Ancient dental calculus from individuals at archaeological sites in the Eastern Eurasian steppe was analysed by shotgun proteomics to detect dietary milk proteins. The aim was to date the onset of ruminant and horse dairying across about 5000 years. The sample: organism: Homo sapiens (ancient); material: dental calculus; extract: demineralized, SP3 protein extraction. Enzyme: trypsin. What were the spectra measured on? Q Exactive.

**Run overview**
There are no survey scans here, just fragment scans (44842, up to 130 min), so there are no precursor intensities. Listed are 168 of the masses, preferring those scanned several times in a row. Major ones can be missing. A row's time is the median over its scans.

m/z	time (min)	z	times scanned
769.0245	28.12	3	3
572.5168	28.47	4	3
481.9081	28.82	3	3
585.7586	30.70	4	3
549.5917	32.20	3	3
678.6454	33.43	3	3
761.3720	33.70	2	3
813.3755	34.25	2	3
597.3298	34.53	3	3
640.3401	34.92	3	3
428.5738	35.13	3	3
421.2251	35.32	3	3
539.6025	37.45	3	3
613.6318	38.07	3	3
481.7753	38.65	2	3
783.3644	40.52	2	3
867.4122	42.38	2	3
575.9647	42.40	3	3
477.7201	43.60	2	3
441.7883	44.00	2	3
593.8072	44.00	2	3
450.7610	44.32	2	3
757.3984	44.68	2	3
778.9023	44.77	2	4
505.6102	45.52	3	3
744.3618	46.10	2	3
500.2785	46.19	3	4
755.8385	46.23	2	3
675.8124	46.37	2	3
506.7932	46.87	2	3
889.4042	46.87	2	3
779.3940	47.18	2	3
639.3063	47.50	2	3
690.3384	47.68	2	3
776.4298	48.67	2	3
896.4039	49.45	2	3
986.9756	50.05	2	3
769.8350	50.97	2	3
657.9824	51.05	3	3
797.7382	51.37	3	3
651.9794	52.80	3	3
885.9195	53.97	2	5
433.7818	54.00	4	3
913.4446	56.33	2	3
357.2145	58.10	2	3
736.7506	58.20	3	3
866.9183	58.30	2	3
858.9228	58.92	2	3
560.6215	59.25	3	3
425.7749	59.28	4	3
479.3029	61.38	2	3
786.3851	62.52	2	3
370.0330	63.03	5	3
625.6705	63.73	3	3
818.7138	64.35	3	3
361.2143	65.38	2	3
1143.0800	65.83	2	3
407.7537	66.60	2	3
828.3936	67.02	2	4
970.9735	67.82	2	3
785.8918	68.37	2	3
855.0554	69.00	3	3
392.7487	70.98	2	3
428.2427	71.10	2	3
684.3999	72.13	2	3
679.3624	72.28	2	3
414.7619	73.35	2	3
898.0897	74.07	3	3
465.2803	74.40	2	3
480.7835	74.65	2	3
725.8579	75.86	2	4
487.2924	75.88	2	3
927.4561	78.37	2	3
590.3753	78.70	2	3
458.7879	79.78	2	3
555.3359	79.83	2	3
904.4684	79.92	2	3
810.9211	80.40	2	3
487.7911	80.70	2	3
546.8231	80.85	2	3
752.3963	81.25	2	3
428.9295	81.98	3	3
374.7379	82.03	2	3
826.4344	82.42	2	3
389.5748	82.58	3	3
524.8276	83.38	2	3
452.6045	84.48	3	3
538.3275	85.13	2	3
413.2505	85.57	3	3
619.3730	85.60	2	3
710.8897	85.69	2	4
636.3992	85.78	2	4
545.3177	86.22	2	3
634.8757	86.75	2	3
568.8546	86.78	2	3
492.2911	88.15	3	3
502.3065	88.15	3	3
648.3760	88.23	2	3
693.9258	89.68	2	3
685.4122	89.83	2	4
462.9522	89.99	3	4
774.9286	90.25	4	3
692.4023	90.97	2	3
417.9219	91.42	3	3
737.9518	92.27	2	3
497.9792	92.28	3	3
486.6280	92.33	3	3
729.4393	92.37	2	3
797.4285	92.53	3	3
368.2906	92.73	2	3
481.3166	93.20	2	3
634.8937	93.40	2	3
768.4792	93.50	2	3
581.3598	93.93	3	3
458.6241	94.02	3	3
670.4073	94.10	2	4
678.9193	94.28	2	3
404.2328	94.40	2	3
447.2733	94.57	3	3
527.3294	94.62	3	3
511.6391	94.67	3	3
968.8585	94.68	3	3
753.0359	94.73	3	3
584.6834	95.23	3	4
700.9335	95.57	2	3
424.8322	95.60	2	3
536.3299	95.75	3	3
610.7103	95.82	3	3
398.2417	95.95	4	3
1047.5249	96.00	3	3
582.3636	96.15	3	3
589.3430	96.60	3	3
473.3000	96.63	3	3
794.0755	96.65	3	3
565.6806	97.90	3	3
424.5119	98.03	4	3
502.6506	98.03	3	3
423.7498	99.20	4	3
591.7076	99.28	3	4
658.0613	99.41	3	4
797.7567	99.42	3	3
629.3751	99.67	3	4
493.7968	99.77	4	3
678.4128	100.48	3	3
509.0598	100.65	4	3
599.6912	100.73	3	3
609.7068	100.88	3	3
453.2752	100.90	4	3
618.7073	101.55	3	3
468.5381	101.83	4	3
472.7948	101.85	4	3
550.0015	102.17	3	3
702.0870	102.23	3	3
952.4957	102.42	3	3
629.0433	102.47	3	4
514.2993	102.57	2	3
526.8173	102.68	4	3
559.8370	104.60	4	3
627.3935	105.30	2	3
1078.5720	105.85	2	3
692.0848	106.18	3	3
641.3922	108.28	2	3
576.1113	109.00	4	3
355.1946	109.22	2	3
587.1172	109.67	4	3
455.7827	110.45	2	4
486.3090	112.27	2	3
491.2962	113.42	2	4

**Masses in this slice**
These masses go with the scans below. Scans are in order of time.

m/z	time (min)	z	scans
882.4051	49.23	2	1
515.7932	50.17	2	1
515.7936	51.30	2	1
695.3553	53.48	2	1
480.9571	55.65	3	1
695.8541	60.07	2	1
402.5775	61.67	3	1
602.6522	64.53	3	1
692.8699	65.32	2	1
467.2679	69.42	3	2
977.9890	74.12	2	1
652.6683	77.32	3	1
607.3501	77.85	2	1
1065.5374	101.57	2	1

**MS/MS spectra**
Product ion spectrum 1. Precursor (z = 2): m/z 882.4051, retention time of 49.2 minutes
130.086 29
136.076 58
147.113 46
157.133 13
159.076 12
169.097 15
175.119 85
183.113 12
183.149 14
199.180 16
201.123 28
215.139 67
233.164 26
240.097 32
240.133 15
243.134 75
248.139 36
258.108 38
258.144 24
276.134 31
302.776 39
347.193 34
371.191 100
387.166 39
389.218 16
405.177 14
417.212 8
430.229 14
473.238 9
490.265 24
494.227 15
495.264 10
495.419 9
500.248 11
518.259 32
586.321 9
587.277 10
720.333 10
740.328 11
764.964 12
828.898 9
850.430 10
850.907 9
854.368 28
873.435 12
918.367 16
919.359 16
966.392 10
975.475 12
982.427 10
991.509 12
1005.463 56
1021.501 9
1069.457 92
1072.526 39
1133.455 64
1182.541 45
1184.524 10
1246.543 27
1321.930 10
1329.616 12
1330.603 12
Assignments: 147.113 [y1] | 347.193 [y3] | 494.227 [y4] | 918.367 [y7] | 1133.455 [y9] | 1246.543 [y10] | 243.134 [b2] | 371.191 [b3] | 518.259 [b4] | 130.086 [y1-NH3] | 258.144 [y2-H2O] | 430.229 [y4-CH4SO] | 740.328 [y6-CH4SO] | 854.368 [y7-CH4SO] | 982.427 [y8-CH4SO] | 1069.457 [y9-CH4SO] | 1182.541 [y10-CH4SO] | 1329.616 [y11-CH4SO] | 500.248 [b4-H2O] | 215.139 [a2] | 490.265 [a4] | 387.166 [int. EQF-H2O] | 389.218 [int. QFL] | 405.177 [int. EQF] | 136.076 [immonium Y]
Rank 1: IEQFLSQNM(ox)YM(ox)AEK (confidence 99%)

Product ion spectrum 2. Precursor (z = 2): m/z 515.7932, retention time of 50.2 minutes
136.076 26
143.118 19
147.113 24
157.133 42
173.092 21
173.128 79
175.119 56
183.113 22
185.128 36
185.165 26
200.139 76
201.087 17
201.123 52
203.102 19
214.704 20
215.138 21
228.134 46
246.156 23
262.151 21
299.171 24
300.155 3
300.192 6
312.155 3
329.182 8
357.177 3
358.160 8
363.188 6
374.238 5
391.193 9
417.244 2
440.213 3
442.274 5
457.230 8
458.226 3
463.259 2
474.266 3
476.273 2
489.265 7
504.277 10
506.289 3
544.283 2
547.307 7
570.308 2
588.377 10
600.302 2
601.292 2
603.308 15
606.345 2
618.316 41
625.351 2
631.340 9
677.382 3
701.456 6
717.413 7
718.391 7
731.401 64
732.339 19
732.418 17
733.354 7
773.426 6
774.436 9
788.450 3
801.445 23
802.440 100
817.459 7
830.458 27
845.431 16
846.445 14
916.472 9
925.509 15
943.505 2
Assignments: 147.113 [y1] | 374.238 [y3] | 489.265 [y4] | 618.316 [y5] | 731.401 [y6] | 830.458 [y7] | 201.123 [b2] | 300.192 [b3] | 600.302 [y5-H2O] | 601.292 [y5-NH3] | 183.113 [b2-H2O] | 173.128 [a2] | 358.160 [int. LQ(deam)D] | 457.230 [int. VLQ(deam)D]
Rank 1: SIVLQ(deam)DINK (confidence 99%)

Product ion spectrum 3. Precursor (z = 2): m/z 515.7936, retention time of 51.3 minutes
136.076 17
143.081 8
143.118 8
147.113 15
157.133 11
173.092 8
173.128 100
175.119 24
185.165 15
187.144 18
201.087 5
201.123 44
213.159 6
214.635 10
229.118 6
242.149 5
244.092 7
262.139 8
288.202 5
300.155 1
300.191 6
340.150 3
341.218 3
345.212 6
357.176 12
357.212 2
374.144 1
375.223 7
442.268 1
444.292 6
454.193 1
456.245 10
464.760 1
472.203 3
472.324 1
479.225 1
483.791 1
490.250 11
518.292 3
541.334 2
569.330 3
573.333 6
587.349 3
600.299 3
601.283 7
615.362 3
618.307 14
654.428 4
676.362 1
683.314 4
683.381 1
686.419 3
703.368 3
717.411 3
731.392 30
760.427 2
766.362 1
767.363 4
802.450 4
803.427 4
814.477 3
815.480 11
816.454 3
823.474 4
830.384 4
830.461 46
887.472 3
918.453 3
The same precursor as scan 2. A modification may sit on another residue here, which would move the fragments between the two sites. Shared peaks include that scan's b2, b3, y1, y5, y6 and y7.
Assignments: 147.113 [y1] | 262.139 [y2] | 375.223 [y3] | 490.250 [y4] | 618.307 [y5] | 731.392 [y6] | 830.461 [y7] | 201.123 [b2] | 300.191 [b3] | 541.334 [b5] | 357.212 [y3-H2O] | 600.299 [y5-H2O] | 601.283 [y5-NH3] | 173.128 [a2] | 185.165 [int. IV-CO] | 213.159 [int. IV] | 229.118 [int. DI] | 242.149 [int. LQ] | 244.092 [int. QD] | 341.218 [int. VLQ] | 357.176 [int. LQD] | 456.245 [int. VLQD] | 472.203 [int. QDIN(deam)]
Rank 1: SIVLQDIN(deam)K (confidence 99%)

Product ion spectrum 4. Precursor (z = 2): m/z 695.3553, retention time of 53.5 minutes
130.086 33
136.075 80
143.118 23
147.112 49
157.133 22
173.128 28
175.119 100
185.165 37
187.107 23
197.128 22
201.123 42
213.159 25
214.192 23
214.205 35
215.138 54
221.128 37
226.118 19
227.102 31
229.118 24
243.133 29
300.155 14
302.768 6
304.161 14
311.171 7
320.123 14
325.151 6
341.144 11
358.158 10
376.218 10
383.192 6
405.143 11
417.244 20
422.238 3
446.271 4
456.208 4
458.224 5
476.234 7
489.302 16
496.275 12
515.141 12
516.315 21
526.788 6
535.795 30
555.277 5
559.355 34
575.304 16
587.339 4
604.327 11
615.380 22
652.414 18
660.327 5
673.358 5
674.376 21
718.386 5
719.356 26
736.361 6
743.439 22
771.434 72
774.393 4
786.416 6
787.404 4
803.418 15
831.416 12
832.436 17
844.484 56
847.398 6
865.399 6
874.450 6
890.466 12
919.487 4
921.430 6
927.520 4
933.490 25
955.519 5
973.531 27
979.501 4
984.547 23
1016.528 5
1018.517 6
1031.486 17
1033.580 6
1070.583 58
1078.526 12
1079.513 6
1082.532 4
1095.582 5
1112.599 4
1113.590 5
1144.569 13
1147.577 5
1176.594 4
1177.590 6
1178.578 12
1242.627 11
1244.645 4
Assignments: 175.119 [y1] | 304.161 [y2] | 417.244 [y3] | 516.315 [y4] | 615.380 [y5] | 743.439 [y6] | 844.484 [y7] | 973.531 [y8] | 1070.583 [y9] | 535.795 [y9²⁺] | 1242.627 [y11] | 320.123 [b3] | 955.519 [y8-H2O] | 526.788 [y9-H2O²⁺] | 456.208 [int. PETQ] | 458.224 [int. ETQV] | 555.277 [int. PETQV]
Rank 1: FGDPETQVVLER (confidence 99%)

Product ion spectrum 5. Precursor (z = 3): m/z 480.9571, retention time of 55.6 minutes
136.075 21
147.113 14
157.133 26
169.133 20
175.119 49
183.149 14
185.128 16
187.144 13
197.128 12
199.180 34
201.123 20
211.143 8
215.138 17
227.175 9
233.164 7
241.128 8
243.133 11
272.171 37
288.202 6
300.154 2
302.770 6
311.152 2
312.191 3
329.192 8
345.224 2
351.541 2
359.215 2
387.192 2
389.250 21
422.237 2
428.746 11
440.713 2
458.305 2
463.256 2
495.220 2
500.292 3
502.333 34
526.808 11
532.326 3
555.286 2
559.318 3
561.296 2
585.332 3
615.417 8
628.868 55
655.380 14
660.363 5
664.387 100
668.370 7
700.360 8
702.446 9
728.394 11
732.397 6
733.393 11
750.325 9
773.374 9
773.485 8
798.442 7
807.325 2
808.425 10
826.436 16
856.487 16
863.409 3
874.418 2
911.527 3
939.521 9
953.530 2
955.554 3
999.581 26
Assignments: 175.119 [y1] | 288.202 [y2] | 389.250 [y3] | 502.333 [y4] | 615.417 [y5] | 702.446 [y6] | 773.485 [y7] | 999.581 [y9] | 500.292 [y9²⁺] | 628.868 [y11²⁺] | 664.387 [y12²⁺] | 185.128 [b2] | 668.370 [b6] | 826.436 [b8] | 939.521 [b9] | 526.808 [b10²⁺] | 655.380 [y12-H2O²⁺] | 808.425 [b8-H2O] | 157.133 [a2] | 798.442 [a8] | 911.527 [a9] | 187.144 [int. LT-CO] | 197.128 [int. LT-H2O] | 199.180 [int. LL-CO] | 201.123 [int. SL] | 215.138 [int. LT] | 227.175 [int. LL] | 329.192 [int. ATR]
Rank 1: IATRPEASLLTIR (confidence 99%)

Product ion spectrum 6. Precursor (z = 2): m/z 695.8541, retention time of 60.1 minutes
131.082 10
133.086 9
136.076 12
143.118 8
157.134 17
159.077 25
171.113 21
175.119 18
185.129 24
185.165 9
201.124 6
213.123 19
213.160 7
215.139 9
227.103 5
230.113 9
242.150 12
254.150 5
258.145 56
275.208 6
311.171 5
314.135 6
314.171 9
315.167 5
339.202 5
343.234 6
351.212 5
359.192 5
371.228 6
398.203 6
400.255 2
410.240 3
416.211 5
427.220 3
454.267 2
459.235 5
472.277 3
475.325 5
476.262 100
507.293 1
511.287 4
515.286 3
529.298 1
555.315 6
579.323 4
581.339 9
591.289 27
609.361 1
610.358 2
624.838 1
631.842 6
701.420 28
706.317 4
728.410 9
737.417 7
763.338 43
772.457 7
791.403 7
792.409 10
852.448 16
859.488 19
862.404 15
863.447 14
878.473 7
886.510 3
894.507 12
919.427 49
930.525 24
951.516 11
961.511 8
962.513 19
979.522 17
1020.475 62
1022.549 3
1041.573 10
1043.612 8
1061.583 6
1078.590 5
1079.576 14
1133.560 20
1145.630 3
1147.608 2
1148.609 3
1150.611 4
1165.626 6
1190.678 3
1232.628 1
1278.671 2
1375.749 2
Assignments: 175.119 [y1] | 476.262 [y4] | 591.289 [y5] | 706.317 [y6] | 763.338 [y7] | 862.404 [y8] | 919.427 [y9] | 1020.475 [y10] | 1133.560 [y11] | 1232.628 [y12] | 159.077 [b2] | 258.145 [b3] | 371.228 [b4] | 472.277 [b5] | 529.298 [b6] | 459.235 [y4-NH3] | 454.267 [b5-H2O] | 511.287 [b6-H2O] | 610.358 [b7-H2O] | 131.082 [a2] | 343.234 [a4] | 143.118 [int. AV-CO] | 171.113 [int. AV] | 185.165 [int. VI-CO] | 213.160 [int. VI] | 215.139 [int. IT] | 315.167 [int. TGVG]
Rank 1: SAVITGVGDDPFGR (confidence 99%)

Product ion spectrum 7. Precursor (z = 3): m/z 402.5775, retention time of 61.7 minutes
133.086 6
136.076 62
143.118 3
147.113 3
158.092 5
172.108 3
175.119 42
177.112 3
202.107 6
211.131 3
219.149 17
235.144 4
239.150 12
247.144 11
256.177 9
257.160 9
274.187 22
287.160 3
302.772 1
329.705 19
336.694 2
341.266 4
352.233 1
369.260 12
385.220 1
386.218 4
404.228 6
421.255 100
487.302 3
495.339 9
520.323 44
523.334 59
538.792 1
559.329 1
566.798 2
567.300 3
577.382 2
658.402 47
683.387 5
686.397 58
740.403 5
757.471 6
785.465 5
Assignments: 175.119 [y1] | 274.187 [y2] | 421.255 [y3] | 211.131 [y3²⁺] | 520.323 [y4] | 683.387 [y5] | 740.403 [y6] | 256.177 [b2] | 369.260 [b3] | 523.334 [b5] | 686.397 [b6] | 785.465 [b7] | 158.092 [y1-NH3] | 257.160 [y2-NH3] | 404.228 [y3-NH3] | 239.150 [b2-NH3] | 352.233 [b3-NH3] | 341.266 [a3] | 495.339 [a5] | 658.402 [a6] | 757.471 [a7] | 219.149 [int. VF-CO] | 247.144 [int. VF] | 136.076 [immonium Y]
Rank 1: VRIPGYVFVR (confidence 99%)

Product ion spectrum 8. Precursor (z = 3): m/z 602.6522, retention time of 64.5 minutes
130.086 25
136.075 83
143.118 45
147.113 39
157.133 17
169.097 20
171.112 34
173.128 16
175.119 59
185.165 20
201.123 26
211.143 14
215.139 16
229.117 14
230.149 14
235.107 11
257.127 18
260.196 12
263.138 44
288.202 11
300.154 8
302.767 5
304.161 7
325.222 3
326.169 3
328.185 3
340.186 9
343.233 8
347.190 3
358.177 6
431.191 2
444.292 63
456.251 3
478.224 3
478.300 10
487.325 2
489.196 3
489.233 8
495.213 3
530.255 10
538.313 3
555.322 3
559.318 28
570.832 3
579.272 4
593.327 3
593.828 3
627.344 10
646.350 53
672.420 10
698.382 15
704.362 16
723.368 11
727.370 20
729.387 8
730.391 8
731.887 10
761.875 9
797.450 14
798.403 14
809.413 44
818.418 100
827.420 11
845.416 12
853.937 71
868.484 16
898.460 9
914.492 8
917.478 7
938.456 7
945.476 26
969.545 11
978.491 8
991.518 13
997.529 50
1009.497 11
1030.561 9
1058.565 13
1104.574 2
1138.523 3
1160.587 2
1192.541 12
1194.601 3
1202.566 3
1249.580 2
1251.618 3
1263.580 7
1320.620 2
Assignments: 175.119 [y1] | 288.202 [y2] | 444.292 [y4] | 559.318 [y5] | 646.350 [y6] | 809.413 [y7] | 938.456 [y8] | 1009.497 [y9] | 1251.618 [y11] | 704.362 [y12²⁺] | 761.875 [y13²⁺] | 818.418 [y14²⁺] | 853.937 [y15²⁺] | 171.112 [b2] | 555.322 [b5] | 797.450 [b7] | 868.484 [b8] | 997.529 [b9] | 1160.587 [b10] | 845.416 [y15-NH3²⁺] | 143.118 [a2] | 201.123 [int. LD-CO] | 229.117 [int. LD] | 300.154 [int. ALD] | 136.075 [immonium Y]
Rank 1: VALDRIEAEYSDGVLR (confidence 99%)

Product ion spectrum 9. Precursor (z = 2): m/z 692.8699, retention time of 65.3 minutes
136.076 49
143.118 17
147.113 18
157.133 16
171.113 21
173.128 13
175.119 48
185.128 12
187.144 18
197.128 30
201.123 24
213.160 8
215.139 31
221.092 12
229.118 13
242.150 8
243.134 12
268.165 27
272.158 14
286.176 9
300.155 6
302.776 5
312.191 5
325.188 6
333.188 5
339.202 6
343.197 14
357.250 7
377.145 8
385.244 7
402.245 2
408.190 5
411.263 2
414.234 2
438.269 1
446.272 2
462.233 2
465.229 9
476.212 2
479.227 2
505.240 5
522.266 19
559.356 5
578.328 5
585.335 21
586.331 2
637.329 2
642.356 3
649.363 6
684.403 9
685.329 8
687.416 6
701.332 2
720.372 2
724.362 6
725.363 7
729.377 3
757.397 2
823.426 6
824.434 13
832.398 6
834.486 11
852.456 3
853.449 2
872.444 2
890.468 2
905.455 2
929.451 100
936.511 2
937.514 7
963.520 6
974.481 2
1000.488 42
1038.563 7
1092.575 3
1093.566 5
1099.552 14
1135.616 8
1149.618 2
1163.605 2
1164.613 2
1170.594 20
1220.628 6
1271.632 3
Assignments: 175.119 [y1] | 522.266 [y4] | 685.329 [y5] | 832.398 [y6] | 929.451 [y7] | 465.229 [y7²⁺] | 1000.488 [y8] | 1099.552 [y9] | 1170.594 [y10] | 1271.632 [y11] | 215.139 [b2] | 286.176 [b3] | 385.244 [b4] | 408.190 [y3-NH3] | 505.240 [y4-NH3] | 197.128 [b2-H2O] | 268.165 [b3-H2O] | 438.269 [b5-H2O] | 187.144 [a2] | 357.250 [a4] | 143.118 [int. AV-CO] | 171.113 [int. AV] | 242.150 [int. AVA] | 272.158 [int. TAV] | 339.202 [int. AVAP] | 343.197 [int. TAVA] | 479.227 [int. APFY] | 136.076 [immonium Y]
Rank 1: ITAVAPFYPYSR (confidence 99%)
Probably co-isolated: YGAEEFQILSAR [z=2] - 221.092 [b2] | 333.188 [y3] | 446.272 [y4] | 559.356 [y5] | 687.416 [y6] | 834.486 [y7] | 963.520 [y8] | 1163.605 [y10] | 1220.628 [y11]

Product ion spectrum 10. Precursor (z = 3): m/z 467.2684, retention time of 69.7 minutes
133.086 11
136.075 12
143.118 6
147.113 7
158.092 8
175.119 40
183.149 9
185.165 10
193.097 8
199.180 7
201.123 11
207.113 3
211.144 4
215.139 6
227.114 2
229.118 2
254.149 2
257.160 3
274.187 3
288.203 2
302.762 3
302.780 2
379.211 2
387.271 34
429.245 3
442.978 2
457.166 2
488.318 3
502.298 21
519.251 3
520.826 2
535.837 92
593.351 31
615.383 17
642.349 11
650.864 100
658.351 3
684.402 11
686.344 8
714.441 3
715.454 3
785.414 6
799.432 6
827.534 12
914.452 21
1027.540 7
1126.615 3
Assignments: 175.119 [y1] | 274.187 [y2] | 387.271 [y3] | 502.298 [y4] | 615.383 [y5] | 827.534 [y7] | 535.837 [y9²⁺] | 593.351 [y10²⁺] | 650.864 [y11²⁺] | 686.344 [b6] | 785.414 [b7] | 1126.615 [b10] | 158.092 [y1-NH3] | 257.160 [y2-NH3] | 642.349 [y11-NH3²⁺] | 658.351 [a6] | 201.123 [int. ID-CO] | 229.118 [int. ID]
Rank 1: VDDSRLVIDLVR (confidence 99%)

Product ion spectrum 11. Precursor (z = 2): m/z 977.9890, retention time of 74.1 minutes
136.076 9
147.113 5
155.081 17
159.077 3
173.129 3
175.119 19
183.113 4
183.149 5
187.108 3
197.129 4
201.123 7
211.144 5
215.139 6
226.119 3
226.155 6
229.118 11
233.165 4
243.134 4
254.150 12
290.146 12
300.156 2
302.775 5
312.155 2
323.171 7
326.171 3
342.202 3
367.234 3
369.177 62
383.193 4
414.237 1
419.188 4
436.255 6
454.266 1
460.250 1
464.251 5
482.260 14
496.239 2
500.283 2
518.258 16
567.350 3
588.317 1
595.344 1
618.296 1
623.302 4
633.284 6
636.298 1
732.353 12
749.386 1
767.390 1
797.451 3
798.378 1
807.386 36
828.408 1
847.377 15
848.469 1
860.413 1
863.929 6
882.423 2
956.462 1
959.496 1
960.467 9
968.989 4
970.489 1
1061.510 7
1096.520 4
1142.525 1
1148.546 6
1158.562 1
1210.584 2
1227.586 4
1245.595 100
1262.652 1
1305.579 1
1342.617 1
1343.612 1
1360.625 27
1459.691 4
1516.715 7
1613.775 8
Assignments: 175.119 [y1] | 290.146 [y2] | 419.188 [y3] | 518.258 [y4] | 633.284 [y5] | 732.353 [y6] | 847.377 [y7] | 960.467 [y8] | 1061.510 [y9] | 1148.546 [y10] | 1245.595 [y11] | 623.302 [y11²⁺] | 1360.625 [y12] | 1459.691 [y13] | 1516.715 [y14] | 1613.775 [y15] | 807.386 [y15²⁺] | 863.929 [y16²⁺] | 229.118 [b2] | 342.202 [b3] | 595.344 [b6] | 1227.586 [y11-H2O] | 1342.617 [y12-H2O] | 798.378 [y15-H2O²⁺] | 201.123 [a2] | 567.350 [a6] | 155.081 [int. PG] | 183.149 [int. LP-CO] | 197.129 [int. TI-H2O] | 211.144 [int. LP] | 215.139 [int. TI] | 254.150 [int. PGV] | 312.155 [int. VDP] | 326.171 [int. DLP] | 367.234 [int. LPGV] | 369.177 [int. PGVD] | 383.193 [int. DLPG] | 1343.612 [y12-H2O iso1]
Rank 1: IDLPGVDPSTIDVDVEDR (confidence 99%)

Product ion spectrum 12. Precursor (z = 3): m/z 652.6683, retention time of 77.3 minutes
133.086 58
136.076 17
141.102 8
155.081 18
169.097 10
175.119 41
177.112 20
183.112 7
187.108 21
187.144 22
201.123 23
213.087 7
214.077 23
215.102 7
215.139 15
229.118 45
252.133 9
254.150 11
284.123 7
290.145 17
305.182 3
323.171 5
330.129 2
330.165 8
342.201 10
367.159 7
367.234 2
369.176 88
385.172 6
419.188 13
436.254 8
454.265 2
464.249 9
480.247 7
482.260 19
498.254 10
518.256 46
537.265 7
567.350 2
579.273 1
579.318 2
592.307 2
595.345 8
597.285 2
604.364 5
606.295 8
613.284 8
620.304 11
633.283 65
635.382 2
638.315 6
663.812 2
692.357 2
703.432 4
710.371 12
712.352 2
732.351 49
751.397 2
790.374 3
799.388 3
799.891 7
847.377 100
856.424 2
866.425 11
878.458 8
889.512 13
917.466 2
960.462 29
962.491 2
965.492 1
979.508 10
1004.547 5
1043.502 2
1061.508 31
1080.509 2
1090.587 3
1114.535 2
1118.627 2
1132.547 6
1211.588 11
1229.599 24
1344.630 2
Assignments: 175.119 [y1] | 290.145 [y2] | 419.188 [y3] | 518.256 [y4] | 633.283 [y5] | 732.351 [y6] | 847.377 [y7] | 960.462 [y8] | 1061.508 [y9] | 229.118 [b2] | 342.201 [b3] | 595.345 [b6] | 710.371 [b7] | 1043.502 [y9-H2O] | 692.357 [b7-H2O] | 201.123 [a2] | 567.350 [a6] | 155.081 [int. PG] | 187.108 [int. VD-CO] | 187.144 [int. TI-CO] | 213.087 [int. DP] | 215.102 [int. VD] | 215.139 [int. TI] | 254.150 [int. PGV] | 330.129 [int. DVD] | 330.165 [int. TID] | 367.234 [int. LPGV] | 369.176 [int. PGVD]
Rank 1: IDLPGVDPSTIDVDVEDR isolated at M+1 (confidence 90%)

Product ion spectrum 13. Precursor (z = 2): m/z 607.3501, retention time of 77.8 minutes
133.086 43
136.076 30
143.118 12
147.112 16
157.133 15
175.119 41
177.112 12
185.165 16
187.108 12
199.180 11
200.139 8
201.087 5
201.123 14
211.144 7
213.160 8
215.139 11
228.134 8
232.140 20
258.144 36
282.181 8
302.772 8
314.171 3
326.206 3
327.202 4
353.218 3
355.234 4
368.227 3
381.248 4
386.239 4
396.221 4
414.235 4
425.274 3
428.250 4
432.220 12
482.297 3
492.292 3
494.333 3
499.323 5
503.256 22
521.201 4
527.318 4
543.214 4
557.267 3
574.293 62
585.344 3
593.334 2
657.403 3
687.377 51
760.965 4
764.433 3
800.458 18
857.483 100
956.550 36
Assignments: 175.119 [y1] | 232.140 [y2] | 432.220 [y4] | 503.256 [y5] | 574.293 [y6] | 687.377 [y7] | 800.458 [y8] | 857.483 [y9] | 956.550 [y10] | 258.144 [b3] | 414.235 [b5] | 527.318 [b6] | 557.267 [y6-NH3] | 396.221 [b5-H2O] | 386.239 [a5] | 499.323 [a6] | 185.165 [int. IV-CO] | 201.087 [int. AE] | 213.160 [int. IV] | 327.202 [int. GIVG] | 355.234 [int. GLLA]
Rank 1: SGIVGLLAAAEGR (confidence 99%)

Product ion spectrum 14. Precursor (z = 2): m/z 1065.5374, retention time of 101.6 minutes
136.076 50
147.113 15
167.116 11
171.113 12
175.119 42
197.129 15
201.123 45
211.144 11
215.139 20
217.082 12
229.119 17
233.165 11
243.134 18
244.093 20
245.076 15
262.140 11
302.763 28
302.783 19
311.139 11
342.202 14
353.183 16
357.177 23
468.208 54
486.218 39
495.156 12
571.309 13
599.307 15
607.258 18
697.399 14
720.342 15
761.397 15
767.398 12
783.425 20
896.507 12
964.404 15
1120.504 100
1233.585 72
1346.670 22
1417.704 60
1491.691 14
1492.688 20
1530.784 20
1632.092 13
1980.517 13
Assignments: 147.113 [y1] | 262.140 [y2] | 607.258 [y5] | 720.342 [y6] | 964.404 [y8] | 1120.504 [y10] | 1233.585 [y11] | 1346.670 [y12] | 1417.704 [y13] | 1530.784 [y14] | 243.134 [b2] | 486.218 [b4] | 599.307 [b5] | 783.425 [b7] | 896.507 [b8] | 353.183 [b3-H2O] | 468.208 [b4-H2O] | 215.139 [a2] | 571.309 [a5] | 171.113 [int. LG] | 201.123 [int. LS] | 217.082 [int. SE] | 229.119 [int. DI] | 244.093 [int. QD] | 245.076 [int. DE] | 342.202 [int. DII] | 357.177 [int. LQD]
Rank 1: ELQDIIAILGVDELSEQ(deam)DK isolated at M+1 (confidence 90%)

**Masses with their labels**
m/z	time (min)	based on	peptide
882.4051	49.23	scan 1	IEQFLSQNM(ox)YM(ox)AEK
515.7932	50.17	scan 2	SIVLQ(deam)DINK
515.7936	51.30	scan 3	SIVLQDIN(deam)K
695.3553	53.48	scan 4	FGDPETQVVLER
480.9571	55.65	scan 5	IATRPEASLLTIR
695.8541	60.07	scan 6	SAVITGVGDDPFGR
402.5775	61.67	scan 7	VRIPGYVFVR
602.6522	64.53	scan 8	VALDRIEAEYSDGVLR
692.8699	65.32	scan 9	ITAVAPFYPYSR
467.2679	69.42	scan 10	VDDSRLVIDLVR
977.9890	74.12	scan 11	IDLPGVDPSTIDVDVEDR
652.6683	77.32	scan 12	IDLPGVDPSTIDVDVEDR isolated at M+1
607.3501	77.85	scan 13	SGIVGLLAAAEGR
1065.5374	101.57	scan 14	ELQDIIAILGVDELSEQ(deam)DK isolated at M+1